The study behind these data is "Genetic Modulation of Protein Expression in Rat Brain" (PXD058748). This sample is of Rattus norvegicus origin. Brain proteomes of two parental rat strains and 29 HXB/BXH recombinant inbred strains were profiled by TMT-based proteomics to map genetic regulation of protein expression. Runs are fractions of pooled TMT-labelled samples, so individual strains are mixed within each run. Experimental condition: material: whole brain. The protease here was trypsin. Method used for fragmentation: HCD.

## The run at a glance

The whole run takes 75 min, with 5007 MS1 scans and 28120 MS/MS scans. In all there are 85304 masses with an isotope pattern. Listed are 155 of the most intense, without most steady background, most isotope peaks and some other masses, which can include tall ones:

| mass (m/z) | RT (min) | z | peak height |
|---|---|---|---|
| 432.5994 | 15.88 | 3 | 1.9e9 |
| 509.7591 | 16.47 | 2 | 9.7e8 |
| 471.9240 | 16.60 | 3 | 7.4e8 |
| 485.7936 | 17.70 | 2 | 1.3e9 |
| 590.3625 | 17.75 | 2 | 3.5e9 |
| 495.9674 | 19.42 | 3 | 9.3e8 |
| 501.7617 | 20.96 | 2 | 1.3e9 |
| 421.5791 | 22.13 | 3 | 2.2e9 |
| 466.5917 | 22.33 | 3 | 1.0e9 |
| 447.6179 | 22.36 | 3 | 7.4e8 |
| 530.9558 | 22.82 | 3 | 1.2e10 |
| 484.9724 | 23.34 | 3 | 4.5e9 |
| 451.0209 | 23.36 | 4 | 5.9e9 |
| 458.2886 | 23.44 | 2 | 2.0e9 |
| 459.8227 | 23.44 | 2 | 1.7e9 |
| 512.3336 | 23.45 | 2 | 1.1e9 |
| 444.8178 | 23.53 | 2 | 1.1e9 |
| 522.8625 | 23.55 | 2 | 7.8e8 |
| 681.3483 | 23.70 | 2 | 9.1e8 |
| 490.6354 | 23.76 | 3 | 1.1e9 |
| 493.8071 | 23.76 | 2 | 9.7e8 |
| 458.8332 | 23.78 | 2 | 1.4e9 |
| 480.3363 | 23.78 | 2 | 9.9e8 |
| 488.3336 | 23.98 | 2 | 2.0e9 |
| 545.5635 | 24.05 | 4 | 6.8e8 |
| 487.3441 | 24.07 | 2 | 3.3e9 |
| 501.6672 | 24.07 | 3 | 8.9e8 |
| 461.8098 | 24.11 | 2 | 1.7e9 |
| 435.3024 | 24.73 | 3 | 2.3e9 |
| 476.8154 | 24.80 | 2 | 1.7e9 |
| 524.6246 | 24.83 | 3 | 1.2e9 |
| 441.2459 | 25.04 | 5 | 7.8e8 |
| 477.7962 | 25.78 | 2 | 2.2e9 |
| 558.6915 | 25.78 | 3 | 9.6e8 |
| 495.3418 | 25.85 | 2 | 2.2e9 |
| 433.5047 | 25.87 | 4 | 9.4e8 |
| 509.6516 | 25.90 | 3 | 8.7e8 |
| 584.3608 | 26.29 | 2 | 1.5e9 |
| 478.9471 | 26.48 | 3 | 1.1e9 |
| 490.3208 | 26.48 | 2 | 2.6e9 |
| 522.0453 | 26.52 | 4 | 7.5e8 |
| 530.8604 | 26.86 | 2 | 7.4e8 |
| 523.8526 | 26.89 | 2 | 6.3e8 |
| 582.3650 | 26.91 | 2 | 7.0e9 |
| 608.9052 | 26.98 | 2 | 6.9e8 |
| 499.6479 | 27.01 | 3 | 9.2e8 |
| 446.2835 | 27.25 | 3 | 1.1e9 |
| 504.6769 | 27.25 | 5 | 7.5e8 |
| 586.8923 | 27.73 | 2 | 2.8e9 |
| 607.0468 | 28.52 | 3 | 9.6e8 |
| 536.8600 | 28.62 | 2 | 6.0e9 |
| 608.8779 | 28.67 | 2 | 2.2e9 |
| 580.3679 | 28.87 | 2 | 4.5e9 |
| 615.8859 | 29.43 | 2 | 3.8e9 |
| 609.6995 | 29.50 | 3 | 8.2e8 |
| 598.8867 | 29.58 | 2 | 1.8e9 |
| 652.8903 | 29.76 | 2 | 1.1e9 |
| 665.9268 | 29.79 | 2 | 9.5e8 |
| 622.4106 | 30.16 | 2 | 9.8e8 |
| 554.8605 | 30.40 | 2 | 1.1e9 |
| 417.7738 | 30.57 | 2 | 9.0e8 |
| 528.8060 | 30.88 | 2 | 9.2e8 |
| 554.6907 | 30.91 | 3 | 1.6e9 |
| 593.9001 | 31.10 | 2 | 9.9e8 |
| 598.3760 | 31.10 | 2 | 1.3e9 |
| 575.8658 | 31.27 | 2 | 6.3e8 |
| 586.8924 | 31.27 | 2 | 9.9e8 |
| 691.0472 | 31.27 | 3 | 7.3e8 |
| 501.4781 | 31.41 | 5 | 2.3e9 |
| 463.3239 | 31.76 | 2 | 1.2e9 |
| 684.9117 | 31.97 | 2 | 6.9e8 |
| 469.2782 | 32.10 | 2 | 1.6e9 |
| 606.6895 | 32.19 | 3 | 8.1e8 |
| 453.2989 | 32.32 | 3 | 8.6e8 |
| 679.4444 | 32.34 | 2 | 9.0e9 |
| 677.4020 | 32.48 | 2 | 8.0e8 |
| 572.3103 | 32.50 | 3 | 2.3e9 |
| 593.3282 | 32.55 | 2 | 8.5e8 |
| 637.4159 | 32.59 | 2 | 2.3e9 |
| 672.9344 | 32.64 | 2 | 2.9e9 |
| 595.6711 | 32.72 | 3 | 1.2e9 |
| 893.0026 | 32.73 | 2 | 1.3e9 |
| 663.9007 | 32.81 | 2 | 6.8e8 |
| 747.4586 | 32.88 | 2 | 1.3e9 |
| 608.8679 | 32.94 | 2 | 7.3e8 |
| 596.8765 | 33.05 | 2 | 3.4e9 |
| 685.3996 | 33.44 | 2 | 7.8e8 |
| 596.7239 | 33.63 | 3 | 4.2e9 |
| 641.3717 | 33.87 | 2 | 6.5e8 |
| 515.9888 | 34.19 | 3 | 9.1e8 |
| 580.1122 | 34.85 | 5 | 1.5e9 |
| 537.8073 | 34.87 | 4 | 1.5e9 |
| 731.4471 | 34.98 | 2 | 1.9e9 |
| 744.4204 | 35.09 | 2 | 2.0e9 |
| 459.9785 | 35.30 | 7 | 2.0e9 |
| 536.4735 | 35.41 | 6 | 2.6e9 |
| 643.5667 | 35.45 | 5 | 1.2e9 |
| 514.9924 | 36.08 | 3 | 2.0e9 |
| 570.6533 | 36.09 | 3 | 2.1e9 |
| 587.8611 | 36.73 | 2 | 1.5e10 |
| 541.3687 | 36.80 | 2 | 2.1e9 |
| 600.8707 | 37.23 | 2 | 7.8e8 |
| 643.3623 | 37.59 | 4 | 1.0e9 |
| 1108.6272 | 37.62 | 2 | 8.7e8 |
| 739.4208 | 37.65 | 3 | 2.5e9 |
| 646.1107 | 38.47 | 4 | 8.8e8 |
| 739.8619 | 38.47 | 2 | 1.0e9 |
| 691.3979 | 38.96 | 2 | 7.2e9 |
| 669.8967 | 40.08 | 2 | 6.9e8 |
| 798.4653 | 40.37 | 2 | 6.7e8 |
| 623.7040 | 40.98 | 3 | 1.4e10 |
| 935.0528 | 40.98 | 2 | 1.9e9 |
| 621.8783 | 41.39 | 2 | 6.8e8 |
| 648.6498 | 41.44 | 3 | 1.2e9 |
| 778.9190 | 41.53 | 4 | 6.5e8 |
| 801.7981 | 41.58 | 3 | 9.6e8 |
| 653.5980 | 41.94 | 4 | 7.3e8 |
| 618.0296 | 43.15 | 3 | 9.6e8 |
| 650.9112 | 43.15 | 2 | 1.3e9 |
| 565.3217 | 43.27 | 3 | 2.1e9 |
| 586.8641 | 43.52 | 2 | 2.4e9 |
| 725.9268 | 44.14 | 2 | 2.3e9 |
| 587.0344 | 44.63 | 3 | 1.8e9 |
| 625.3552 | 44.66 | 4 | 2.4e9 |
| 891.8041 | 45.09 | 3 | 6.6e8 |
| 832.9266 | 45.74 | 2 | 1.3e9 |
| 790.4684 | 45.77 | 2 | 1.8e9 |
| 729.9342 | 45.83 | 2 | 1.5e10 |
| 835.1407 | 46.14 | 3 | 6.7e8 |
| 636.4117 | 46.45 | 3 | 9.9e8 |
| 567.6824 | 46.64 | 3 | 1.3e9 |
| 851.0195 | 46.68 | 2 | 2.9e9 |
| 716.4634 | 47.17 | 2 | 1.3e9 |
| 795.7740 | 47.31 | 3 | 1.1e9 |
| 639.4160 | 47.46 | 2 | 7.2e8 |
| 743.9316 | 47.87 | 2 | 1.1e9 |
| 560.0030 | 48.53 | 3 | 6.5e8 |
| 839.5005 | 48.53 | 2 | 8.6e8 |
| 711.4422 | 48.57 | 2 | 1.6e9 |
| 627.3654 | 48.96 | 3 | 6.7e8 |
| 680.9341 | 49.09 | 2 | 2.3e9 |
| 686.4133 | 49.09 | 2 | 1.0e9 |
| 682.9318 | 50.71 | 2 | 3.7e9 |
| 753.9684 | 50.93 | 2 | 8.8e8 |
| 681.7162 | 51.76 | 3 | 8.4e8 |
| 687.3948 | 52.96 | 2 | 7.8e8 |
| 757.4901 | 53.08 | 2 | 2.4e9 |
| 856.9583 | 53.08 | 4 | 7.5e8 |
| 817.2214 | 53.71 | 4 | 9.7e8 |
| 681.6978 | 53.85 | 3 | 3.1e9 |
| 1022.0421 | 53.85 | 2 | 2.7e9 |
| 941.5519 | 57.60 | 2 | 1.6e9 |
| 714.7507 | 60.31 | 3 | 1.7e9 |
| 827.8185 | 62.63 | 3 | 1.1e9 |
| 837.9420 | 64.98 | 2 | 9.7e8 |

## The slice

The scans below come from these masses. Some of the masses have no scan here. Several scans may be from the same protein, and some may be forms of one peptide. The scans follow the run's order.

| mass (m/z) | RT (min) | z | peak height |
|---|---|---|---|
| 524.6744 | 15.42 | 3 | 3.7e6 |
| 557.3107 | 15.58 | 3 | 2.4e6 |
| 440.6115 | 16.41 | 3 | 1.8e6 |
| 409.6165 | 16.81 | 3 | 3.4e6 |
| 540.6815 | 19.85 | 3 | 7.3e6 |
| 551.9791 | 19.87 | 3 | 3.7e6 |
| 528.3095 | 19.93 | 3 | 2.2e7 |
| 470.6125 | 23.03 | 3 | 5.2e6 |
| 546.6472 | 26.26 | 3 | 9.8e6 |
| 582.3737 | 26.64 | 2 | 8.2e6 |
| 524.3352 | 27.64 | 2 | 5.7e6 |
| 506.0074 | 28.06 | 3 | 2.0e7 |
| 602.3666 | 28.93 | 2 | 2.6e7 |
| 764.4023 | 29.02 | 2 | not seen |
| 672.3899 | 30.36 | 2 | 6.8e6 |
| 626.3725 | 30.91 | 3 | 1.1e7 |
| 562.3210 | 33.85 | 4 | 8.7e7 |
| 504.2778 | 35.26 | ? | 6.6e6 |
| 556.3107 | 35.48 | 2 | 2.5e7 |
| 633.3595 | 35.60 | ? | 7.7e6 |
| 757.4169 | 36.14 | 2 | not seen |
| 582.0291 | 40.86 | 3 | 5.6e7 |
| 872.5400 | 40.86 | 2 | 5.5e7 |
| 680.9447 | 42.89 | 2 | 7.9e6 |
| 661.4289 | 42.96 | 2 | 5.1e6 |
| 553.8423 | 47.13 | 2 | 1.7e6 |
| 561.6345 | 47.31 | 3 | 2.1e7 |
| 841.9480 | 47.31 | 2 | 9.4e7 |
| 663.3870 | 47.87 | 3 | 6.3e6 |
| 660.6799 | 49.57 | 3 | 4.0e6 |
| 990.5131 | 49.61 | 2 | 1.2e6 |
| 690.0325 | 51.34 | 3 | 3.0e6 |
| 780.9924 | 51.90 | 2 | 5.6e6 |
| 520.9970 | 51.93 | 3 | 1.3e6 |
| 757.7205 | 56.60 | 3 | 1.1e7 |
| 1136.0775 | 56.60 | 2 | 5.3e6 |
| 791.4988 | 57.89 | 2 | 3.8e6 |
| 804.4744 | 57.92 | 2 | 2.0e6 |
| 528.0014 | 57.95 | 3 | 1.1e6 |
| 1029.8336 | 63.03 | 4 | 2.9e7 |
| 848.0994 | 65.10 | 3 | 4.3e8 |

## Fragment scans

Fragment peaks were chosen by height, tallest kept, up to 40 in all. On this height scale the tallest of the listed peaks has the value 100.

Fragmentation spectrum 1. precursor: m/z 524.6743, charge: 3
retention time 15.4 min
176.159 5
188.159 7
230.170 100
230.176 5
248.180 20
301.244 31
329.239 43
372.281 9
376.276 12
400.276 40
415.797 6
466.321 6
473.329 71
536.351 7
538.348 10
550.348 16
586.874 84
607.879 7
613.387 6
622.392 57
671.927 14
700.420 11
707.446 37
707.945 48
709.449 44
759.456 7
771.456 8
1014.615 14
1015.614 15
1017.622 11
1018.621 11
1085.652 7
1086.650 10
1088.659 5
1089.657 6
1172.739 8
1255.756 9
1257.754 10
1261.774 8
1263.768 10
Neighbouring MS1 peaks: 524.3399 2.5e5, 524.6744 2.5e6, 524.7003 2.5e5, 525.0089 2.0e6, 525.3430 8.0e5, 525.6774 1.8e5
Peak labels:
  376.276 y1 +K[+229.1629]
  473.329 y2 +P
  415.797 y3++ +K[+229.1629]
  466.321 y4++ +T
  538.348 y6++ +GS
  1172.739 y7 +P
  586.874 y7++
  622.392 y8++ +A
  329.239 b1 +[+229.1629]-V
  400.276 b2 +A
  550.348 b7++
  613.387 y8-H2O++
  301.244 a1
  372.281 a2
  700.420 internal PGSTK[+229.1629]
  230.170 cleaved tag
Putative IDs: {"[+229.1629]-VAPGSTK[+229.1629]PK[+229.1629]": "high"}
Protein: Splicing factor, arginine/serine-rich 19 (Scaf1, Q63624)

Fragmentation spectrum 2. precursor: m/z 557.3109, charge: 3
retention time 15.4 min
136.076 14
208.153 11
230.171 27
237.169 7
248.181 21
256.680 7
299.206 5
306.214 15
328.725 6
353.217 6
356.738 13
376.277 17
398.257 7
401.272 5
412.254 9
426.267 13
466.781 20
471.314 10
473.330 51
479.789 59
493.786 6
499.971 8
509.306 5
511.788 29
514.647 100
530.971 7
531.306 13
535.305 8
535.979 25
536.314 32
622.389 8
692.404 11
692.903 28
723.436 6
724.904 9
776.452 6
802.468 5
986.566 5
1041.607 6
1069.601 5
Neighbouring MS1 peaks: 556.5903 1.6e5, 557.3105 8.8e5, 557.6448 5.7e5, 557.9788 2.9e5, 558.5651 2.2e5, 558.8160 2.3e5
Peak labels:
  376.277 y1 +K[+229.1629]
  473.330 y2 +P
  237.169 y2++
  426.267 b2-NH3
  622.389 b4-NH3
  723.436 b5-NH3
  986.566 b7-CH4SO
  535.979 prec-CH4SO+++
  136.076 immonium Y
  230.171 cleaved tag
  536.314 prec-CH4SO+++ isotope
Putative IDs: {"[+229.1629]-GRPVTM[+15.9949]YM[+15.9949]PK[+229.1629]": "low"}
Protein: EMAP like 1 (Eml1, A0A8I6AD94), if the peptide is right

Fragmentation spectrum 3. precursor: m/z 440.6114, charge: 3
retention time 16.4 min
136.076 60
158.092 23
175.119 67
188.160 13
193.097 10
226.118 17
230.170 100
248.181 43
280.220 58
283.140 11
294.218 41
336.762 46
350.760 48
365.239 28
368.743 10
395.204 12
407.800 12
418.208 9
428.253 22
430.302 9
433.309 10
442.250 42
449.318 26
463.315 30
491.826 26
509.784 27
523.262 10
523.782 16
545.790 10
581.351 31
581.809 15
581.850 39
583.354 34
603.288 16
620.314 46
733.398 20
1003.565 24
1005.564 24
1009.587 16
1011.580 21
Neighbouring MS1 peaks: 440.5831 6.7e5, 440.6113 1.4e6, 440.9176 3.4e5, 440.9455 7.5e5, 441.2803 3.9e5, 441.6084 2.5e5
Peak labels:
  175.119 y1 +R
  395.204 y3 +GY
  523.262 y4 +Q
  620.314 y5 +P
  733.398 y6 +L
  294.218 b1++ +[+229.1629]-K[+229.1629]
  350.760 b2++ +L
  463.315 b4++ +PQ
  491.826 b5++ +G
  158.092 y1-NH3
  603.288 y5-NH3
  283.140 internal PQG
  136.076 immonium Y
  230.170 cleaved tag
Putative IDs: {"[+229.1629]-K[+229.1629]LPQGYR": "high"}
Protein: Dual E2 ubiquitin-conjugating enzyme/E3 ubiquitin-protein ligase BIRC6 (Birc6, A0A0G2JZ53)

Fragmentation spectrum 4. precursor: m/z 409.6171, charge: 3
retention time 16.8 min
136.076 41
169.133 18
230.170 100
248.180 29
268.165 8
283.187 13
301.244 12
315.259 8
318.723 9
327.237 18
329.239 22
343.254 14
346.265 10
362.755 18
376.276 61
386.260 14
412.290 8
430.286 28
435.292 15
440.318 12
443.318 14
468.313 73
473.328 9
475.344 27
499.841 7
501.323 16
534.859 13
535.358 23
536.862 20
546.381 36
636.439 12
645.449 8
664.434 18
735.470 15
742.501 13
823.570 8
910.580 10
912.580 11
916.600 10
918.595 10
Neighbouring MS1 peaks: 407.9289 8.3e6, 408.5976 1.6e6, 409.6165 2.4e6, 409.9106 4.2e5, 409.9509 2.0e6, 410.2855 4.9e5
Peak labels:
  376.276 y1 +K[+229.1629]
  475.344 y2 +V
  546.381 y3 +A
  645.449 y4 +V
  742.501 y5 +P
  329.239 b1 +[+229.1629]-V
  468.313 b2-NH3
  283.187 b3-NH3++
  664.434 b4-NH3
  735.470 b5-NH3
  301.244 a1
  268.165 internal PVA
  230.170 cleaved tag
Putative IDs: {"[+229.1629]-VRPVAVK[+229.1629]": "high"}
Protein: High affinity cGMP-specific 3',5'-cyclic phosphodiesterase 9A (Pde9a, Q8QZV1)

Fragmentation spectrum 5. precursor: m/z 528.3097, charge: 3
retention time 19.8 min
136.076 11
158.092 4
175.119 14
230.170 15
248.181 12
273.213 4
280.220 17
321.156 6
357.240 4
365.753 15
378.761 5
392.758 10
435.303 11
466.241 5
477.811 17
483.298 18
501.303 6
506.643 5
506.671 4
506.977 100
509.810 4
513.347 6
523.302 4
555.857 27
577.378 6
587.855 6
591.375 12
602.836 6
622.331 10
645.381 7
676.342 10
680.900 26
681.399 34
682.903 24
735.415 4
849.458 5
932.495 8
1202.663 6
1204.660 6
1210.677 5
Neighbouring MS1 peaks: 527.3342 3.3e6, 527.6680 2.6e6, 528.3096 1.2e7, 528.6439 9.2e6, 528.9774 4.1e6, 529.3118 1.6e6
Peak labels:
  175.119 y1 +R
  466.241 y4 +GAY
  622.331 y6 +GV
  735.415 y7 +L
  849.458 y8 +N
  509.810 b5++
  587.855 b7++ +VG
  158.092 y1-NH3
  321.156 y2-NH3
  932.495 y9-CH4SO
  506.977 prec-CH4SO+++
  136.076 immonium Y
  230.170 cleaved tag
Putative IDs: {"[+229.1629]-K[+229.1629]M[+15.9949]NLGVGAYR": "high"}
Protein: Aspartate aminotransferase, mitochondrial (Got2, P00507)

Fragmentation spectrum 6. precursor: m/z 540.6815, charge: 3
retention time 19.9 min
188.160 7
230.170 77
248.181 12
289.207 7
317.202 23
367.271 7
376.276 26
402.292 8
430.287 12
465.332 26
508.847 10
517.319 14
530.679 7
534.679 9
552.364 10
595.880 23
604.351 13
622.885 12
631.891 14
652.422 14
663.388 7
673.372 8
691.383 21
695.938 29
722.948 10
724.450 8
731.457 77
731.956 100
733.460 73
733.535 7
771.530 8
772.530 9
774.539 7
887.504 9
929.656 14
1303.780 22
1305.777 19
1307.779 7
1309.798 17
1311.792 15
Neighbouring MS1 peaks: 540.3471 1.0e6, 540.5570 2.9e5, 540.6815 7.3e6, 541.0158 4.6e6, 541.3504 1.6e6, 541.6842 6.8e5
Peak labels:
  376.276 y1 +K[+229.1629]
  733.535 y2 +K[+229.1629]
  367.271 y2++
  929.656 y4 +PV
  465.332 y4++
  508.847 y5++ +S
  552.364 y6++ +S
  595.880 y7++ +S
  652.422 y8++ +L
  317.202 b1 +[+229.1629]-S
  430.287 b2 +L
  517.319 b3 +S
  604.351 b4 +S
  691.383 b5 +S
  887.504 b7 +PV
  622.885 b8++ +K[+229.1629]
  673.372 b5-H2O
  289.207 a1
  402.292 a2
  663.388 a5
  534.679 prec-H2O+++
  230.170 cleaved tag
Putative IDs: {"[+229.1629]-SLSSSPVK[+229.1629]K[+229.1629]": "high"}
Protein: CDC42 effector protein (Rho GTPase binding) 4 (Predicted), isoform CRA_a (Cdc42ep4, A0A8I5Y758)

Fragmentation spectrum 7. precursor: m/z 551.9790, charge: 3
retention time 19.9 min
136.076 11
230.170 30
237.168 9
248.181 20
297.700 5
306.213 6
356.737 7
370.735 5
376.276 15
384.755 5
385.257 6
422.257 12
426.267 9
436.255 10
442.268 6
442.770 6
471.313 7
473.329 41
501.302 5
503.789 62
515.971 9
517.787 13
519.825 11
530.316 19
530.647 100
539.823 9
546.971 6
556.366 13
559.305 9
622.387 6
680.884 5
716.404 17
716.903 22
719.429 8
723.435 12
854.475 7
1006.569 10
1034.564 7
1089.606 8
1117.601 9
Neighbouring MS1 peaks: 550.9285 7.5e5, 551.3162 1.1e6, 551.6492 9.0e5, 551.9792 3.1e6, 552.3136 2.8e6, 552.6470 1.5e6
Peak labels:
  376.276 y1 +K[+229.1629]
  473.329 y2 +P
  237.168 y2++
  370.735 b5++
  436.255 b6++ +M
  1034.564 b7 +Y
  517.787 b7++
  556.366 y3-CH4SO
  719.429 y4-CH4SO
  426.267 b2-NH3
  622.387 b4-NH3
  723.435 b5-NH3
  854.475 b6-NH3
  1117.601 b8-CH4SO
  1006.569 a7
  530.647 prec-CH4SO+++
  136.076 immonium Y
  230.170 cleaved tag
Putative IDs: {"[+229.1629]-GRPVTMYM[+15.9949]PK[+229.1629]": "high"}
Protein: EMAP like 1 (Eml1, A0A8I6AD94)

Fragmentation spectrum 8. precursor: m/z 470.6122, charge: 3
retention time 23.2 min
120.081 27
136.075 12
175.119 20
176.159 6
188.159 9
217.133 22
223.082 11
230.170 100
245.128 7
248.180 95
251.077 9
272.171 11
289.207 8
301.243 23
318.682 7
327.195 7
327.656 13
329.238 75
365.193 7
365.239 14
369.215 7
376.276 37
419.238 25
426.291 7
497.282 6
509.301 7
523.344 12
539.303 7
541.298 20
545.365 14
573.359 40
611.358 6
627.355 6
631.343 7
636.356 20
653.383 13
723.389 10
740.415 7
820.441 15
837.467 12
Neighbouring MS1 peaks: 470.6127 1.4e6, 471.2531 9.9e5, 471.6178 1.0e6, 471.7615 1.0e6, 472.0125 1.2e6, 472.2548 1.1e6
Peak labels:
  175.119 y1 +R
  272.171 y2 +P
  653.383 y5 +PQR
  327.195 y5++
  740.415 y6 +S
  837.467 y7 +P
  419.238 y7++
  541.298 y9++ +PF
  329.238 b1 +[+229.1629]-V
  426.291 b2 +P
  573.359 b3 +F
  539.303 y4-NH3
  636.356 y5-NH3
  318.682 y5-NH3++
  723.389 y6-NH3
  820.441 y7-NH3
  301.243 a1
  545.365 a3
  217.133 internal PF-CO
  245.128 internal PF
  120.081 immonium F
  230.170 cleaved tag
Putative IDs: {"[+229.1629]-VPFPSPQRPR": "high"}
Protein: DENN domain containing 4B (Dennd4b, F1LTT7)

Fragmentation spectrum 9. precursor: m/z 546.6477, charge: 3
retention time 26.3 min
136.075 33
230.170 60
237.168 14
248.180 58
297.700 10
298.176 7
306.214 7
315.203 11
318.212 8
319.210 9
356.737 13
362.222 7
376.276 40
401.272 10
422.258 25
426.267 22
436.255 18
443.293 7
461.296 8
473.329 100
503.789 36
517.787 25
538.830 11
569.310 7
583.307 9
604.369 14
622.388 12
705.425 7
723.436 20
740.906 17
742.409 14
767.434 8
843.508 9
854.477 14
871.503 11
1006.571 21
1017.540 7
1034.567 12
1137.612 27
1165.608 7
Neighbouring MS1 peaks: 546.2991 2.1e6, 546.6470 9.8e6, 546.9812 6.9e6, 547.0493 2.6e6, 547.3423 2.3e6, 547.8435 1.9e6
Compared with scan 7, the neutral mass is about 15.99 Da lighter. Recurring here: that scan's b6++, b7, b7++, y1, y2 and y2++.
Peak labels:
  376.276 y1 +K[+229.1629]
  473.329 y2 +P
  237.168 y2++
  604.369 y3 +M
  767.434 y4 +Y
  443.293 b2 +[+229.1629]-GR
  871.503 b6
  436.255 b6++
  1034.567 b7 +Y
  517.787 b7++
  1165.608 b8 +M
  583.307 b8++
  426.267 b2-NH3
  622.388 b4-NH3
  723.436 b5-NH3
  362.222 b5-NH3++
  854.477 b6-NH3
  1017.540 b7-NH3
  843.508 a6
  1006.571 a7
  1137.612 a8
  298.176 internal PVT
  136.075 immonium Y
  230.170 cleaved tag
Putative IDs: {"[+229.1629]-GRPVTMYMPK[+229.1629]": "high"}
Protein: EMAP like 1 (Eml1, A0A8I6AD94)

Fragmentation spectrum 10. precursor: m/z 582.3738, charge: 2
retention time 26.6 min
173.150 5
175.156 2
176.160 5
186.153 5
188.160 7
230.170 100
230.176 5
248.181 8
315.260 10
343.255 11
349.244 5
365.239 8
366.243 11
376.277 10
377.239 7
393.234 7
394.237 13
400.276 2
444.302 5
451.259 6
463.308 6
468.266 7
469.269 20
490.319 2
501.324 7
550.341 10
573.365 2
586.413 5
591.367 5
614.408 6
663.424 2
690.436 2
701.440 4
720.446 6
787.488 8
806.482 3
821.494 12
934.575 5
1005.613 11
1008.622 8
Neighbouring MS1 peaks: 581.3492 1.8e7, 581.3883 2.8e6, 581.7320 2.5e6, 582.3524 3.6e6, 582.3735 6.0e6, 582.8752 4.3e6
Peak labels:
  376.277 y1 +K[+229.1629]
  463.308 y2 +S
  550.341 y3 +S
  663.424 y4 +L
  720.446 y5 +G
  821.494 y6 +T
  343.255 b1 +[+229.1629]-L
  444.302 b2 +T
  501.324 b3 +G
  614.408 b4 +L
  701.440 b5 +S
  315.260 a1
  586.413 a4
  573.365 prec-H2O++
  230.170 cleaved tag
Putative IDs: {"[+229.1629]-LTGLSSK[+229.1629]": "high"}
Protein: Protein tyrosine phosphatase non-receptor type 2A (Q8K5A0)

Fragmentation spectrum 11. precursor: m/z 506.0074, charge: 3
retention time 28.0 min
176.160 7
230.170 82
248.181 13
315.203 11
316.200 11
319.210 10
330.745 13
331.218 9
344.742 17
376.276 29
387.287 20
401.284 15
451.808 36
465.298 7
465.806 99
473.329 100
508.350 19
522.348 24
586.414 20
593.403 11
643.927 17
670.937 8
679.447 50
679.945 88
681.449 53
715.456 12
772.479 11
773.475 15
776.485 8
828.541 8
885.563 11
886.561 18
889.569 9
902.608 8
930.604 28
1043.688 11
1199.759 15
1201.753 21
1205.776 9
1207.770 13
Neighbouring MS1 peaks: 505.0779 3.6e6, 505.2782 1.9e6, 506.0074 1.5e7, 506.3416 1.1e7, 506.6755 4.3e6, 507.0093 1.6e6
Peak labels:
  376.276 y1 +K[+229.1629]
  473.329 y2 +P
  586.414 y3 +L
  715.456 y4 +E
  828.541 y5 +L
  593.403 y6++ +K[+229.1629]
  331.218 b1 +[+229.1629]-T
  344.742 b2++ +K[+229.1629]
  401.284 b3++ +L
  930.604 b4 +E
  465.806 b4++
  1043.688 b5 +L
  522.348 b5++
  902.608 a4
  230.170 cleaved tag
Putative IDs: {"[+229.1629]-TK[+229.1629]LELPK[+229.1629]": "high"}
Protein: Plasminogen receptor (KT) (Plgrkt, D4ACN8)

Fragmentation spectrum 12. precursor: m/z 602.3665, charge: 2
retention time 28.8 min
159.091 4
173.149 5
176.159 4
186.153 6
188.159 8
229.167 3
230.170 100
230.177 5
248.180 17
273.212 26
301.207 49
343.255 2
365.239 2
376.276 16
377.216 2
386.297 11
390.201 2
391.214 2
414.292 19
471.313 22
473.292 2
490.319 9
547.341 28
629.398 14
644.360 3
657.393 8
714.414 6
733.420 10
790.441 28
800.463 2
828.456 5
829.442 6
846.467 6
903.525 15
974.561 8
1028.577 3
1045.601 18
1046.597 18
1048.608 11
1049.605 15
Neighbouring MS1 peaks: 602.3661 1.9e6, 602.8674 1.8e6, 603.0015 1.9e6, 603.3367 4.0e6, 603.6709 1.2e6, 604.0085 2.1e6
Peak labels:
  376.276 y1 +K[+229.1629]
  490.319 y2 +N
  547.341 y3 +G
  733.420 y4 +W
  790.441 y5 +G
  903.525 y6 +I
  301.207 b1 +[+229.1629]-A
  414.292 b2 +I
  471.313 b3 +G
  657.393 b4 +W
  714.414 b5 +G
  828.456 b6 +N
  473.292 y2-NH3
  273.212 a1
  386.297 a2
  629.398 a4
  800.463 a6
  159.091 immonium W
  230.170 cleaved tag
Putative IDs: {"[+229.1629]-AIGWGNK[+229.1629]": "high"}
Protein: Metaxin 2 (Mtx2, A0A8I5ZX94)

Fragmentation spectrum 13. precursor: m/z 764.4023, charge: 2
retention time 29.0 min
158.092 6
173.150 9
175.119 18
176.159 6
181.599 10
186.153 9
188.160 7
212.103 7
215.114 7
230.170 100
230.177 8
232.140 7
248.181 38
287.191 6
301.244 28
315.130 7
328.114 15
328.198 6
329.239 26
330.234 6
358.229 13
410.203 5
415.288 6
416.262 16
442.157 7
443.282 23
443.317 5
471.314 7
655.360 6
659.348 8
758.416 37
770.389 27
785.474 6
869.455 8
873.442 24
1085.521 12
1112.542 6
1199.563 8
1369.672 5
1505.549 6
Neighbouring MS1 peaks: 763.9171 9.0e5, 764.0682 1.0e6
Peak labels:
  175.119 y1 +R
  232.140 y2 +G
  416.262 y4 +AL
  659.348 y7 +GGE
  758.416 y8 +V
  873.442 y9 +D
  1085.521 y11 +PD
  1199.563 y12 +N
  329.239 b1 +[+229.1629]-V
  443.282 b2 +N
  655.360 b4 +PD
  770.389 b5 +D
  869.455 b6 +V
  1112.542 b9 +GGE
  158.092 y1-NH3
  215.114 y2-NH3
  328.198 y3-NH3
  301.244 a1
  415.288 a2
  212.103 internal NP
  315.130 internal GGEA
  328.114 internal PDD
  442.157 internal NPDD
  230.170 cleaved tag
Putative IDs: {"[+229.1629]-VNPDDVGGEALGR": "high"}
Protein: Hemoglobin subunit beta-1 (Hbb, P02091) (or a close relative)

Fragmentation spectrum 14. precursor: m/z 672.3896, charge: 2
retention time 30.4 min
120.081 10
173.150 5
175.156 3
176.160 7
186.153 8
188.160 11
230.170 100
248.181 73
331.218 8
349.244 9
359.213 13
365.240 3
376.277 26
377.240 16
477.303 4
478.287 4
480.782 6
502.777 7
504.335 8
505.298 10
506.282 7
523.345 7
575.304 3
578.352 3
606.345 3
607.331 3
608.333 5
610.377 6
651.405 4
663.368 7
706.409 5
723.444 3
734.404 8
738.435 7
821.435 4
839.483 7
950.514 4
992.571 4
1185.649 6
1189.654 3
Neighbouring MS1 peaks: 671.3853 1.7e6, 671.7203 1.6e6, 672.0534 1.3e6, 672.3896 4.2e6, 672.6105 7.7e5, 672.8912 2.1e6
Peak labels:
  376.277 y1 +K[+229.1629]
  523.345 y2 +F
  610.377 y3 +S
  738.435 y5 +GA
  839.483 y6 +T
  377.240 b1 +[+229.1629]-F
  505.298 b2 +Q
  606.345 b3 +T
  663.368 b4 +G
  734.404 b5 +A
  821.435 b6 +S
  950.514 y7-NH3
  349.244 a1
  477.303 a2
  578.352 a3
  706.409 a5
  120.081 immonium F
  230.170 cleaved tag
Putative IDs: {"[+229.1629]-FQTGASFK[+229.1629]": "high"}
Protein: Isoform XA of Plasma membrane calcium-transporting ATPase 4 (Atp2b4, Q64542-2)

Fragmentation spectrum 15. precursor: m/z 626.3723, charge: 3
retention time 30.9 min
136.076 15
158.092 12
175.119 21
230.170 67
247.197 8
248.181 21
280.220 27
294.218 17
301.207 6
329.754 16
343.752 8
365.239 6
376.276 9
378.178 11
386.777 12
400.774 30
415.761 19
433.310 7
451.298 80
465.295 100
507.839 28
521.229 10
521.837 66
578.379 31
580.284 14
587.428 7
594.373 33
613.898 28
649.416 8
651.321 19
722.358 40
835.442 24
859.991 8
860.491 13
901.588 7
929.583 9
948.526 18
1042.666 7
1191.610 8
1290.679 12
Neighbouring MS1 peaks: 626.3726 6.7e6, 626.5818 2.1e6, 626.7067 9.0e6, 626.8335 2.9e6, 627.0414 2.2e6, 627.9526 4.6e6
Peak labels:
  175.119 y1 +R
  580.284 y5
  651.321 y6 +A
  722.358 y7 +A
  835.442 y8 +I
  948.526 y9 +L
  1191.610 y11 +NE
  1290.679 y12 +V
  587.428 b1 +[+229.1629]-K[+229.1629]
  294.218 b1++
  343.752 b2++ +V
  400.774 b3++ +N
  929.583 b4 +E
  465.295 b4++
  1042.666 b5 +L
  521.837 b5++
  578.379 b6++ +I
  613.898 b7++ +A
  649.416 b8++ +A
  158.092 y1-NH3
  378.178 y3-NH3
  901.588 a4
  136.076 immonium Y
  230.170 cleaved tag
Putative IDs: {"[+229.1629]-K[+229.1629]VNELIAAGQYGR": "high"}
Protein: Large ribosomal subunit protein bL21m (Mrpl21, A0A8I5ZYV7)

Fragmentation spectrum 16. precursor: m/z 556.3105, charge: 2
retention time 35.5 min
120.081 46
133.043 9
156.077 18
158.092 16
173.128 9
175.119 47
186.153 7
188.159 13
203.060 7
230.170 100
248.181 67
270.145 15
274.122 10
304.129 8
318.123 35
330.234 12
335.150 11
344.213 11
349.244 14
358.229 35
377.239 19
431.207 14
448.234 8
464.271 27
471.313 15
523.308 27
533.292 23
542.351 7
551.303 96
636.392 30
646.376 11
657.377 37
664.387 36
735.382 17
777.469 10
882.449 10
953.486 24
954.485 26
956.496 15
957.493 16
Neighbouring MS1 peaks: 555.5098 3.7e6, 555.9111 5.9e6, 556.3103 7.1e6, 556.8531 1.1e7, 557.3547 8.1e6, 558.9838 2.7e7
Peak labels:
  175.119 y1 +R
  335.150 y2 +C[+57.0215]
  448.234 y3 +L
  735.382 y6 +SSI
  377.239 b1 +[+229.1629]-F
  464.271 b2 +S
  551.303 b3 +S
  664.387 b4 +I
  777.469 b5 +L
  158.092 y1-NH3
  318.123 y2-NH3
  431.207 y3-NH3
  533.292 b3-H2O
  646.376 b4-H2O
  349.244 a1
  523.308 a3
  636.392 a4
  274.122 internal LC[+57.0215]
  120.081 immonium F
  133.043 immonium C(cam)
  230.170 cleaved tag
Putative IDs: {"[+229.1629]-FSSILC[+57.0215]R": "high"}
Protein: Non-lysosomal glucosylceramidase (Gba2, Q5M868)

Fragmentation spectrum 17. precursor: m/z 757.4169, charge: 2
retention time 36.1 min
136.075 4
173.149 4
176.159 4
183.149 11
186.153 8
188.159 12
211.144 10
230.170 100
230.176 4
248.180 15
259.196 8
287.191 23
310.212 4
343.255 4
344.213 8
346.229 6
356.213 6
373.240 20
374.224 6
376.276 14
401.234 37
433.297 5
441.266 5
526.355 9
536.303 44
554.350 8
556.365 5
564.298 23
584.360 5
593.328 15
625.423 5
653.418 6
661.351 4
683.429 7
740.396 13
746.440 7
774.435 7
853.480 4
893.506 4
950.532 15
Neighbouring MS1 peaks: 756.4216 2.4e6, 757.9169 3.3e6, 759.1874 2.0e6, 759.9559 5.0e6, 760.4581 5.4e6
Peak labels:
  376.276 y1 +K[+229.1629]
  536.303 y2 +C[+57.0215]
  593.328 y3 +G
  740.396 y4 +F
  853.480 y5 +L
  950.532 y6 +P
  287.191 b1 +[+229.1629]-G
  401.234 b2 +N
  564.298 b3 +Y
  661.351 b4 +P
  774.435 b5 +L
  259.196 a1
  373.240 a2
  746.440 a5
  183.149 internal PL-CO
  211.144 internal PL
  136.075 immonium Y
  230.170 cleaved tag
Putative IDs: {"[+229.1629]-GNYPLFGC[+57.0215]K[+229.1629]": "high"}
Protein: mRNA cap guanine-N(7) methyltransferase (Rnmt, Q5U2U7)

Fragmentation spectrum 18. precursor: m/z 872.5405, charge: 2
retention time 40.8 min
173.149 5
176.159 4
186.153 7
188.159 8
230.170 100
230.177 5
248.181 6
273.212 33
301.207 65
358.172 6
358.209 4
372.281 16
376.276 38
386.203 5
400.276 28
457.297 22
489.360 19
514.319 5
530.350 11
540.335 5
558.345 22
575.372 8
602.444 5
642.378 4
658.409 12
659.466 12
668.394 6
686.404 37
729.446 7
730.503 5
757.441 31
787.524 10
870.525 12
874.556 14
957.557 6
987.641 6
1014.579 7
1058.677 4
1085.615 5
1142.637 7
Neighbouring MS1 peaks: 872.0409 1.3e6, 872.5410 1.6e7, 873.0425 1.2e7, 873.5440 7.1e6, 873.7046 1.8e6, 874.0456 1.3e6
Peak labels:
  376.276 y1 +K[+229.1629]
  489.360 y2 +L
  602.444 y3 +L
  659.466 y4 +G
  730.503 y5 +A
  787.524 y6 +G
  874.556 y7 +S
  987.641 y8 +L
  1058.677 y9 +A
  301.207 b1 +[+229.1629]-A
  400.276 b2 +V
  457.297 b3 +G
  558.345 b4 +T
  686.404 b5 +Q
  757.441 b6 +A
  870.525 b7 +L
  957.557 b8 +S
  1014.579 b9 +G
  1085.615 b10 +A
  1142.637 b11 +G
  540.335 b4-H2O
  668.394 b5-H2O
  273.212 a1
  372.281 a2
  530.350 a4
  658.409 a5
  729.446 a6
  358.172 internal GTQA
  386.203 internal VGTQ
  230.170 cleaved tag
Putative IDs: {"[+229.1629]-AVGTQALSGAGLLK[+229.1629]": "high"}
Protein: Sorting nexin-1 (Snx1, Q99N27)

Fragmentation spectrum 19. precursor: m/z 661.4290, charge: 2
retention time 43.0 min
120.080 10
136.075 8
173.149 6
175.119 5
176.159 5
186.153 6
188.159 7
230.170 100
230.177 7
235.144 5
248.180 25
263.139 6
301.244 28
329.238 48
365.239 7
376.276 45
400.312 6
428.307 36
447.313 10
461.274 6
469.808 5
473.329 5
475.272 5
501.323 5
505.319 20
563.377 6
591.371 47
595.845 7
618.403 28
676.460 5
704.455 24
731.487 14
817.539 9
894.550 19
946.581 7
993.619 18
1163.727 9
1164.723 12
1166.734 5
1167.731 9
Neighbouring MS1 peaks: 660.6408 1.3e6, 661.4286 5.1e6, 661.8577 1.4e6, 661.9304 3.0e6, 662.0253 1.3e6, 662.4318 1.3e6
Peak labels:
  376.276 y1 +K[+229.1629]
  505.319 y2 +E
  618.403 y3 +L
  731.487 y4 +I
  894.550 y5 +Y
  993.619 y6 +V
  329.238 b1 +[+229.1629]-V
  428.307 b2 +V
  591.371 b3 +Y
  704.455 b4 +I
  817.539 b5 +L
  946.581 b6 +E
  301.244 a1
  400.312 a2
  563.377 a3
  676.460 a4
  235.144 internal VY-CO
  263.139 internal VY
  136.075 immonium Y
  230.170 cleaved tag
Putative IDs: {"[+229.1629]-VVYILEK[+229.1629]": "high"}
Protein: DIS3-like exonuclease 2 (Dis3l2, A0A0G2K6W6)

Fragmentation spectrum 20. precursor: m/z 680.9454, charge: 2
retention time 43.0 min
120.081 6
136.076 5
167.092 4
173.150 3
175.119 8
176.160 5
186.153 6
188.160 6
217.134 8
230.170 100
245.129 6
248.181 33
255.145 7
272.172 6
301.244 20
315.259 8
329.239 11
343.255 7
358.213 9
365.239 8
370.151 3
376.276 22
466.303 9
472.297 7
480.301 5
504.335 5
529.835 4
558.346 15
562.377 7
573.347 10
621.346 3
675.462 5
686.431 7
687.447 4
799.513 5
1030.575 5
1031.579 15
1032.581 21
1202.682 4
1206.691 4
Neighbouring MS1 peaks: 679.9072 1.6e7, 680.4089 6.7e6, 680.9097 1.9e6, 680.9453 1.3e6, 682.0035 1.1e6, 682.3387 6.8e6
Peak labels:
  376.276 y1 +K[+229.1629]
  562.377 y3 +SV
  675.462 y4 +I
  343.255 b1 +[+229.1629]-I
  472.297 b2 +E
  573.347 b3 +T
  686.431 b4 +I
  799.513 b5 +I
  315.259 a1
  230.170 cleaved tag
Putative IDs: {"[+229.1629]-IETIISVK[+229.1629]": "high"}
Protein: Tetraspanin-2 (Tspan2, Q9JJW1)

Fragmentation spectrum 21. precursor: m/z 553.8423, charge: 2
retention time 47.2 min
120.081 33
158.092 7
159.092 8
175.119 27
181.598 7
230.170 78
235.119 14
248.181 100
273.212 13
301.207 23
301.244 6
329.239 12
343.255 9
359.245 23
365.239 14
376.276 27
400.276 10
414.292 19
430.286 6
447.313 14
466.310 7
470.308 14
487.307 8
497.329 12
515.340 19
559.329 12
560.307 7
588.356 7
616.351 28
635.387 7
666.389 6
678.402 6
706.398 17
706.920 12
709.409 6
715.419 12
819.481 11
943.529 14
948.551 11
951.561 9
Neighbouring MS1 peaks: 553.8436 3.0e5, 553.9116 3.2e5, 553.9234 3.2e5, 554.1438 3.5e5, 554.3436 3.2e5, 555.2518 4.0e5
Peak labels:
  175.119 y1 +R
  635.387 y5
  343.255 b1 +[+229.1629]-L
  559.329 b3 +ES
  706.398 b4 +F
  819.481 b5 +L
  158.092 y1-NH3
  678.402 a4
  120.081 immonium F
  230.170 cleaved tag
Putative IDs: {"[+229.1629]-LESFLLR": "high"}
Protein: RAB2, member RAS oncogene family-like (Ralgdsl2, A0ABZ3NN63)

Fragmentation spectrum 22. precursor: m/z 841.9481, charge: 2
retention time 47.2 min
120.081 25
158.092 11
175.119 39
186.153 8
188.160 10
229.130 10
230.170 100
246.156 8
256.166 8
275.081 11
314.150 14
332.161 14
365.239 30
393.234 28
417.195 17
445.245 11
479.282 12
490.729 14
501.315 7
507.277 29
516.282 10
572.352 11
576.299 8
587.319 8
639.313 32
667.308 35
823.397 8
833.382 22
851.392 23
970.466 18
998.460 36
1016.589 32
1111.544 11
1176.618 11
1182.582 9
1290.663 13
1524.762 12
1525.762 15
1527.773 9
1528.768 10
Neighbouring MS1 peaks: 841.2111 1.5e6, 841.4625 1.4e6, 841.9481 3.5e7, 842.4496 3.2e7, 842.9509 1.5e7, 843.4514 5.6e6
Peak labels:
  175.119 y1 +R
  246.156 y2 +A
  501.315 y5 +AAL
  572.352 y6 +A
  1016.589 y10
  1176.618 y11 +C[+57.0215]
  1290.663 y12 +N
  393.234 b1 +[+229.1629]-Y
  507.277 b2 +N
  667.308 b3 +C[+57.0215]
  851.392 b5 +PS
  998.460 b6 +F
  1111.544 b7 +L
  1182.582 b8 +A
  158.092 y1-NH3
  229.130 y2-NH3
  833.382 b5-H2O
  365.239 a1
  479.282 a2
  639.313 a3
  823.397 a5
  970.466 a6
  256.166 internal LAA
  275.081 internal NC[+57.0215]
  314.150 internal PSF-H2O
  332.161 internal PSF
  445.245 internal PSFL
  516.282 internal PSFLA
  587.319 internal PSFLAA
  120.081 immonium F
  230.170 cleaved tag
Putative IDs: {"[+229.1629]-YNC[+57.0215]PSFLAAALAR": "high"}
Protein: Protein phosphatase 1E (Ppm1e, Q80Z30)

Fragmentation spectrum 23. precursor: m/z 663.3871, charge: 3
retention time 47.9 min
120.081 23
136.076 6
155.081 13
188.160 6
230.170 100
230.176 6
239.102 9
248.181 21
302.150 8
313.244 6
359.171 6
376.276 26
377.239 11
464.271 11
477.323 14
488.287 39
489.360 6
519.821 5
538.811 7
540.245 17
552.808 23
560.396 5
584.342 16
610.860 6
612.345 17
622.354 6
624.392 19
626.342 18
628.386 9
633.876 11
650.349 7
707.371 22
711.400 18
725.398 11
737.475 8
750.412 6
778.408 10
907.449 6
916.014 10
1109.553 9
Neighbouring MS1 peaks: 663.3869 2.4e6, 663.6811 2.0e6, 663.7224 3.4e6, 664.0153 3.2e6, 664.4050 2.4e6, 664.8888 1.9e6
Peak labels:
  376.276 y1 +K[+229.1629]
  477.323 y2 +T
  624.392 y3 +F
  737.475 y4 +I
  488.287 b4++
  552.808 b5++ +E
  626.342 b6++ +F
  120.081 immonium F
  230.170 cleaved tag
Putative IDs: {"[+229.1629]-SK[+229.1629]WDEFIFTK[+229.1629]": "high"}
Protein: Tetraspanin (Tspan14, D4A0Z1)

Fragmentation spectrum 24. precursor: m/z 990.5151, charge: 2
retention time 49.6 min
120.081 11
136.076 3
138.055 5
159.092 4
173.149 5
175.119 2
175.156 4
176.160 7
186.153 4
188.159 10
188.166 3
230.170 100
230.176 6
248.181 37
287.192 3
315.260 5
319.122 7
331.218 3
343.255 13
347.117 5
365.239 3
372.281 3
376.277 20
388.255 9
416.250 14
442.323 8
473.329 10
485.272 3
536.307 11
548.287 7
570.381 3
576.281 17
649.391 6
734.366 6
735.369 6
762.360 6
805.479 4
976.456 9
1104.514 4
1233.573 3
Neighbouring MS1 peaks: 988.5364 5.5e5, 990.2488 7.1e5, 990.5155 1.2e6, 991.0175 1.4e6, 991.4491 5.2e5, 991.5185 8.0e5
Peak labels:
  376.277 y1 +K[+229.1629]
  536.307 y2 +C[+57.0215]
  649.391 y3 +I
  805.479 y5 +GV
  416.250 b1 +[+229.1629]-W
  576.281 b2 +C[+57.0215]
  762.360 b3 +W
  976.456 b5 +VD
  1104.514 b6 +Q
  388.255 a1
  548.287 a2
  734.366 a3
  159.092 immonium W
  230.170 cleaved tag
Putative IDs: {"[+229.1629]-WC[+57.0215]WVDQAGVIC[+57.0215]K[+229.1629]": "high"}
Protein: Inositol polyphosphate-5-phosphatase F (Inpp5f, A0A8I5ZLP4)

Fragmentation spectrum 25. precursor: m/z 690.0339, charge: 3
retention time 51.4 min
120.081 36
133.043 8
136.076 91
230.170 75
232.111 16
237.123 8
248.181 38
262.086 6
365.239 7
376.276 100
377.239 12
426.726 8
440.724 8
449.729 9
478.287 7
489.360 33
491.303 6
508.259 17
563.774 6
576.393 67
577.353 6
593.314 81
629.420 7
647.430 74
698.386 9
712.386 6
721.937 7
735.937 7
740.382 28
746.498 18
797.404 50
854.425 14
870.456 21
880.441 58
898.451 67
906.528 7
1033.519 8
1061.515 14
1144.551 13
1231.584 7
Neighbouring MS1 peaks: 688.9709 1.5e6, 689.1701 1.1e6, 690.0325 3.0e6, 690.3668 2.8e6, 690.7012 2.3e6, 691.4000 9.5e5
Peak labels:
  376.276 y1 +K[+229.1629]
  489.360 y2 +L
  576.393 y3 +S
  647.430 y4 +A
  746.498 y5 +V
  906.528 y6 +C[+57.0215]
  377.239 b1 +[+229.1629]-F
  478.287 b2 +T
  593.314 b3 +D
  740.382 b4 +F
  797.404 b5 +G
  898.451 b6 +T
  1061.515 b7 +Y
  629.420 y4-H2O
  365.239 y5-NH3++
  880.441 b6-H2O
  1144.551 b8-H2O
  712.386 a4
  870.456 a6
  1033.519 a7
  262.086 internal TC[+57.0215]
  120.081 immonium F
  133.043 immonium C(cam)
  136.076 immonium Y
  230.170 cleaved tag
Putative IDs: {"[+229.1629]-FTDFGTYTC[+57.0215]VASLK[+229.1629]": "high"}
Protein: MAM domain-containing glycosylphosphatidylinositol anchor protein 2 (Mdga2, P60756)

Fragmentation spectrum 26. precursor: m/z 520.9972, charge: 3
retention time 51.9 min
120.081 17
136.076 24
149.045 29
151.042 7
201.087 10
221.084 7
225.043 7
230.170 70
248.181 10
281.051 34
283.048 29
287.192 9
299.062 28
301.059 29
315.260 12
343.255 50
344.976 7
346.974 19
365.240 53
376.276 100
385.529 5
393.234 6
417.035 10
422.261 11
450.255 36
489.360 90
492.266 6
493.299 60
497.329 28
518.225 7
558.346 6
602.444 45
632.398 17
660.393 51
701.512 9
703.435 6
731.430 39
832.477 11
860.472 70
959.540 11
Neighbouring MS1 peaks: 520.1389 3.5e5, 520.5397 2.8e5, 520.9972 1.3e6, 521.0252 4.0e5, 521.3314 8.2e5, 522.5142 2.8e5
Peak labels:
  376.276 y1 +K[+229.1629]
  489.360 y2 +L
  602.444 y3 +L
  701.512 y4 +V
  343.255 b1 +[+229.1629]-L
  497.329 b3 +PG
  660.393 b4 +Y
  731.430 b5 +A
  860.472 b6 +E
  959.540 b7 +V
  315.260 a1
  632.398 a4
  703.435 a5
  832.477 a6
  201.087 internal AE
  518.225 internal PGYAE
  136.076 immonium Y
  230.170 cleaved tag
Putative IDs: {"[+229.1629]-LPGYAEVLLK[+229.1629]": "high"}
Protein: Dual E2 ubiquitin-conjugating enzyme/E3 ubiquitin-protein ligase BIRC6 (Birc6, A0A0G2JZ53)

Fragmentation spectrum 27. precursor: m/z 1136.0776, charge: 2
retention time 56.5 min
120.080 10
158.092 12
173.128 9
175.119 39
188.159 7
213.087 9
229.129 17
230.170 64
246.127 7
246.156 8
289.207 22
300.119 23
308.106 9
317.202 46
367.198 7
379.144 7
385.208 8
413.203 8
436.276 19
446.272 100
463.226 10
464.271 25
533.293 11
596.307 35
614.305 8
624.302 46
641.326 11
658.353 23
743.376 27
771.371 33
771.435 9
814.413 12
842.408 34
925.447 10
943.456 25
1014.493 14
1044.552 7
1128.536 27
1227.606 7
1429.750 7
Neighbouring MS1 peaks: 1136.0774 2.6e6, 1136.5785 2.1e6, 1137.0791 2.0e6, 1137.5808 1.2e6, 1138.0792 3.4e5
Peak labels:
  175.119 y1 +R
  246.156 y2 +A
  446.272 y4 +SL
  658.353 y6 +PD
  771.435 y7 +L
  1044.552 y9 +C[+57.0215]L
  1429.750 y13
  317.202 b1 +[+229.1629]-S
  464.271 b2 +F
  624.302 b3 +C[+57.0215]
  771.371 b4 +F
  842.408 b5 +A
  943.456 b6 +T
  1014.493 b7 +A
  1128.536 b8 +N
  1227.606 b9 +V
  158.092 y1-NH3
  229.129 y2-NH3
  641.326 y6-NH3
  925.447 b6-H2O
  289.207 a1
  436.276 a2
  596.307 a3
  743.376 a4
  814.413 a5
  213.087 internal PD
  300.119 internal PDS
  308.106 internal FC[+57.0215]
  379.144 internal C[+57.0215]FA
  413.203 internal LPDS
  120.080 immonium F
  230.170 cleaved tag
Putative IDs: {"[+229.1629]-SFC[+57.0215]FATANVC[+57.0215]LLPDSLAR": "high"}
Protein: Sphingomyelin phosphodiesterase 3 (Smpd3, O35049)

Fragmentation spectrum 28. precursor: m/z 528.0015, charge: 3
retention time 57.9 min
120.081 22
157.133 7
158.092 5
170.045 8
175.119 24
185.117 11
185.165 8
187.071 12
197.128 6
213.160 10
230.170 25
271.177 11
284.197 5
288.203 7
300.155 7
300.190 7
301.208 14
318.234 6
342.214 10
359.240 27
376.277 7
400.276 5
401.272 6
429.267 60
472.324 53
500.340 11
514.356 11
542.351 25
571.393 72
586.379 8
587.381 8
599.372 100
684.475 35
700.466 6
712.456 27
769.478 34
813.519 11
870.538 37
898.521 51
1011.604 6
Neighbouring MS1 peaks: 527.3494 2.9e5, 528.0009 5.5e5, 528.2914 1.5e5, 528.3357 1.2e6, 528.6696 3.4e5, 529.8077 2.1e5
Peak labels:
  175.119 y1 +R
  288.203 y2 +I
  359.240 y3 +A
  472.324 y4 +L
  571.393 y5 +V
  684.475 y6 +I
  813.519 y7 +E
  870.538 y8 +G
  301.208 b1 +[+229.1629]-A
  429.267 b2 +Q
  542.351 b3 +L
  599.372 b4 +G
  712.456 b5 +L
  769.478 b6 +G
  898.521 b7 +E
  1011.604 b8 +I
  158.092 y1-NH3
  271.177 y2-NH3
  342.214 y3-NH3
  401.272 a2
  514.356 a3
  185.165 internal IV-CO
  187.071 internal GE
  213.160 internal IV
  284.197 internal LGL
  300.155 internal LGE
  230.170 cleaved tag
Putative IDs: {"[+229.1629]-AQLGLGEIVLAIR": "high"}
Protein: Tetratricopeptide repeat domain 33 (Ttc33, A0ABK0LRU6)

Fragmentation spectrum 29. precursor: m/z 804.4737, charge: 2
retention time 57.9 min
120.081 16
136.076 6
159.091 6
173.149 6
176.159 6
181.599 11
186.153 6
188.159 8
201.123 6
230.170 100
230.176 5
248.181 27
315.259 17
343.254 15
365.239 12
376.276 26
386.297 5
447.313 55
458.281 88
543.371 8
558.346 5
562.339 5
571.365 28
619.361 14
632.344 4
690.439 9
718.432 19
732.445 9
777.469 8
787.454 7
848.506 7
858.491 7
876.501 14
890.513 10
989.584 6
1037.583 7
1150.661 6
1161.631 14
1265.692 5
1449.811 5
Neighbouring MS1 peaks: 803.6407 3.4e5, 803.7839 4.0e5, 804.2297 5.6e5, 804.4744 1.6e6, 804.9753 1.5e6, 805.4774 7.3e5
Peak labels:
  376.276 y1 +K[+229.1629]
  447.313 y2 +A
  562.339 y3 +D
  619.361 y4 +G
  732.445 y5 +L
  890.513 y7 +SA
  1037.583 y8 +F
  1150.661 y9 +L
  1265.692 y10 +D
  343.254 b1 +[+229.1629]-L
  458.281 b2 +D
  571.365 b3 +L
  718.432 b4 +F
  876.501 b6 +SA
  989.584 b7 +L
  1161.631 b9 +GD
  787.454 b5-H2O
  858.491 b6-H2O
  315.259 a1
  543.371 a3
  690.439 a4
  848.506 a6
  120.081 immonium F
  230.170 cleaved tag
Putative IDs: {"[+229.1629]-LDLFSALGDAK[+229.1629]": "high"}
Protein: Macoilin (Maco1, Q4V7D3)

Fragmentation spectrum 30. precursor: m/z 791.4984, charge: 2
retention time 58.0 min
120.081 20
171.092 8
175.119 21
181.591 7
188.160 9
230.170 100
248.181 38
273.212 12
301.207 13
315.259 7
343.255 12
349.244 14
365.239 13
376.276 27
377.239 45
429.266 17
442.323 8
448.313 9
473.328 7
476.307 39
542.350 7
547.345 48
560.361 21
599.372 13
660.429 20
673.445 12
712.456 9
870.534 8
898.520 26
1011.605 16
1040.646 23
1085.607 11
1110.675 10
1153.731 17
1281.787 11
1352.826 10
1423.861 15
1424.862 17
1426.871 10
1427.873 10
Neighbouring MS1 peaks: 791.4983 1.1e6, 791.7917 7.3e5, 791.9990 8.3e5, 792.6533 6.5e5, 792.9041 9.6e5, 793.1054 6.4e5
The same neutral mass as scan 28, at another charge and at about the same time. Shared peaks include that scan's b2, b3, b4, b5, b7, b8, y1 and y8.
Peak labels:
  175.119 y1 +R
  870.534 y8
  1040.646 y10 +GL
  1153.731 y11 +L
  1281.787 y12 +Q
  301.207 b1 +[+229.1629]-A
  429.266 b2 +Q
  542.350 b3 +L
  599.372 b4 +G
  712.456 b5 +L
  898.520 b7 +GE
  1011.605 b8 +I
  1110.675 b9 +V
  273.212 a1
  230.170 cleaved tag
Putative IDs: {"[+229.1629]-AQLGLGEIVLAIR": "high"}
Protein: Tetratricopeptide repeat domain 33 (Ttc33, A0ABK0LRU6)

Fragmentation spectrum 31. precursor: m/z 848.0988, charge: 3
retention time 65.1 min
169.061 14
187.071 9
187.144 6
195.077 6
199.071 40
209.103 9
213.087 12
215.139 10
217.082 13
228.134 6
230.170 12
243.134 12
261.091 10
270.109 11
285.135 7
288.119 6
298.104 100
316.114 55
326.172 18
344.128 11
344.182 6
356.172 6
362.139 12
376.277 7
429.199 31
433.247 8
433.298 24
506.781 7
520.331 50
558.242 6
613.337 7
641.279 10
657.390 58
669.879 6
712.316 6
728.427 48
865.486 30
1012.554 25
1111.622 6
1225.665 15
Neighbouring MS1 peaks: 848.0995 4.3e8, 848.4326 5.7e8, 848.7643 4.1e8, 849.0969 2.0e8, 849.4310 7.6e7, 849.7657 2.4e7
Peak labels:
  376.277 y1 +K[+229.1629]
  433.298 y2 +G
  520.331 y3 +S
  657.390 y4 +H
  728.427 y5 +A
  865.486 y6 +H
  433.247 y6++
  1012.554 y7 +F
  506.781 y7++
  1111.622 y8 +V
  1225.665 y9 +N
  613.337 y9++
  669.879 y10++ +I
  187.071 b2 +[+42.0106]-GS
  316.114 b3 +E
  429.199 b4 +L
  558.242 b5 +E
  169.061 b2-H2O
  298.104 b3-H2O
  641.279 b6-H2O
  712.316 b7-H2O
  288.119 a3
  187.144 internal TL-CO
  199.071 internal SE-H2O
  209.103 internal HA
  215.139 internal TL
  217.082 internal SE
  228.134 internal IN
  243.134 internal EL
  261.091 internal ME
  285.135 internal FH
  326.172 internal LET-H2O
  344.128 internal MET-H2O
  344.182 internal LET
  356.172 internal FHA
  362.139 internal MET
  230.170 cleaved tag
Putative IDs: {"[+42.0106]-GSELETAMETLINVFHAHSGK[+229.1629]": "high"}
Protein: Protein S100-A1 (S100a1, P35467)

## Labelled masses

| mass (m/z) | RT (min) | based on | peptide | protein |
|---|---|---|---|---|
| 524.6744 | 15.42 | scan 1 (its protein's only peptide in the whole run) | [+229.1629]-VAPGSTK[+229.1629]PK[+229.1629] | Scaf1 (rests on one peptide) |
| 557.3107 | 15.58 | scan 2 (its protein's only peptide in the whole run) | [+229.1629]-GRPVTM[+15.9949]YM[+15.9949]PK[+229.1629] (uncertain) | Eml1, if the peptide is right (rests on one peptide) |
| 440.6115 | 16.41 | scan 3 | [+229.1629]-K[+229.1629]LPQGYR | Birc6 |
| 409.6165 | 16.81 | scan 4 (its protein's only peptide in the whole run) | [+229.1629]-VRPVAVK[+229.1629] | Pde9a (rests on one peptide) |
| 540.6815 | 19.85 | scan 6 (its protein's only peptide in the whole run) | [+229.1629]-SLSSSPVK[+229.1629]K[+229.1629] | Cdc42ep4 (rests on one peptide) |
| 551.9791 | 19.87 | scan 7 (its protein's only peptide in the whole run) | [+229.1629]-GRPVTMYM[+15.9949]PK[+229.1629] | Eml1 (rests on one peptide) |
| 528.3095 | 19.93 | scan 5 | [+229.1629]-K[+229.1629]M[+15.9949]NLGVGAYR | Got2 |
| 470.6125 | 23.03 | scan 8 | [+229.1629]-VPFPSPQRPR | Dennd4b |
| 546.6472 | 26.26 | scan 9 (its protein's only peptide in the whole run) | [+229.1629]-GRPVTMYMPK[+229.1629] | Eml1 (rests on one peptide) |
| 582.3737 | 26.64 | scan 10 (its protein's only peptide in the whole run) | [+229.1629]-LTGLSSK[+229.1629] | Protein tyrosine phosphatase non-receptor type 2A (Q8K5A0) (rests on one peptide) |
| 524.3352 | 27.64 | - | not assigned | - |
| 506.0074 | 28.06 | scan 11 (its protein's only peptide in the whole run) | [+229.1629]-TK[+229.1629]LELPK[+229.1629] | Plgrkt (rests on one peptide) |
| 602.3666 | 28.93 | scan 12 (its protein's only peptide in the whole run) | [+229.1629]-AIGWGNK[+229.1629] | Mtx2 (rests on one peptide) |
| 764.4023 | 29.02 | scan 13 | [+229.1629]-VNPDDVGGEALGR | Hbb (or a close relative) |
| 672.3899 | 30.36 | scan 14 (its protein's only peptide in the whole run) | [+229.1629]-FQTGASFK[+229.1629] | Atp2b4 (rests on one peptide) |
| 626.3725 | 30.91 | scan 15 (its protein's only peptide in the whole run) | [+229.1629]-K[+229.1629]VNELIAAGQYGR | Mrpl21 (rests on one peptide) |
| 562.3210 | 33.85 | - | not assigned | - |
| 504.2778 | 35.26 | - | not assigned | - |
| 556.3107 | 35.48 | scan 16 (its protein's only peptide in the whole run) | [+229.1629]-FSSILC[+57.0215]R | Gba2 (rests on one peptide) |
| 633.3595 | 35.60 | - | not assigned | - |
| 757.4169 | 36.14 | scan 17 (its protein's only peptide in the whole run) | [+229.1629]-GNYPLFGC[+57.0215]K[+229.1629] | Rnmt (rests on one peptide) |
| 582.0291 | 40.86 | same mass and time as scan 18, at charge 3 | [+229.1629]-AVGTQALSGAGLLK[+229.1629] | Snx1 |
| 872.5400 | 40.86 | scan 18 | [+229.1629]-AVGTQALSGAGLLK[+229.1629] | Snx1 |
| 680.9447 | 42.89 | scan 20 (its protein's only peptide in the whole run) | [+229.1629]-IETIISVK[+229.1629] | Tspan2 (rests on one peptide) |
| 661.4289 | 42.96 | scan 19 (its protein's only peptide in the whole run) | [+229.1629]-VVYILEK[+229.1629] | Dis3l2 (rests on one peptide) |
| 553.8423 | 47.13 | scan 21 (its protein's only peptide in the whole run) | [+229.1629]-LESFLLR | Ralgdsl2 (rests on one peptide) |
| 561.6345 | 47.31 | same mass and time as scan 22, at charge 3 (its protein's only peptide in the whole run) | [+229.1629]-YNC[+57.0215]PSFLAAALAR | Ppm1e (rests on one peptide) |
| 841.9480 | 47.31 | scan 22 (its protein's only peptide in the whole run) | [+229.1629]-YNC[+57.0215]PSFLAAALAR | Ppm1e (rests on one peptide) |
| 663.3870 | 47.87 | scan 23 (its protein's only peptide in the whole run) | [+229.1629]-SK[+229.1629]WDEFIFTK[+229.1629] | Tspan14 (rests on one peptide) |
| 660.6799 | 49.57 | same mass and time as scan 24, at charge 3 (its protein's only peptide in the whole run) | [+229.1629]-WC[+57.0215]WVDQAGVIC[+57.0215]K[+229.1629] | Inpp5f (rests on one peptide) |
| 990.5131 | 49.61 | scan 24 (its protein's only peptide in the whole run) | [+229.1629]-WC[+57.0215]WVDQAGVIC[+57.0215]K[+229.1629] | Inpp5f (rests on one peptide) |
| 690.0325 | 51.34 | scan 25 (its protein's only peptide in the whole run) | [+229.1629]-FTDFGTYTC[+57.0215]VASLK[+229.1629] | Mdga2 (rests on one peptide) |
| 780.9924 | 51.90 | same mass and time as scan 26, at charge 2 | [+229.1629]-LPGYAEVLLK[+229.1629] | Birc6 |
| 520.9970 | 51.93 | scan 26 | [+229.1629]-LPGYAEVLLK[+229.1629] | Birc6 |
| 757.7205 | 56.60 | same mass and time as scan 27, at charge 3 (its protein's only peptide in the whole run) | [+229.1629]-SFC[+57.0215]FATANVC[+57.0215]LLPDSLAR | Smpd3 (rests on one peptide) |
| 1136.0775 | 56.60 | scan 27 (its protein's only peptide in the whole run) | [+229.1629]-SFC[+57.0215]FATANVC[+57.0215]LLPDSLAR | Smpd3 (rests on one peptide) |
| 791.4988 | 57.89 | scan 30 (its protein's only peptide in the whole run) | [+229.1629]-AQLGLGEIVLAIR | Ttc33 (rests on one peptide) |
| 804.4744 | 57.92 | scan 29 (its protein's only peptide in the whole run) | [+229.1629]-LDLFSALGDAK[+229.1629] | Maco1 (rests on one peptide) |
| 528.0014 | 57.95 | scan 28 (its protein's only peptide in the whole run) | [+229.1629]-AQLGLGEIVLAIR | Ttc33 (rests on one peptide) |
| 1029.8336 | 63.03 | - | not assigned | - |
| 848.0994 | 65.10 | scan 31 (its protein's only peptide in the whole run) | [+42.0106]-GSELETAMETLINVFHAHSGK[+229.1629] | S100a1 (rests on one peptide) |

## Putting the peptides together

- Scans 3 and 26: 2 peptides of Dual E2 ubiquitin-conjugating enzyme/E3 ubiquitin-protein ligase BIRC6 (Birc6, A0A0G2JZ53). These scans cover residues 4085-4091 and 4258-4267 of its 4949 residues.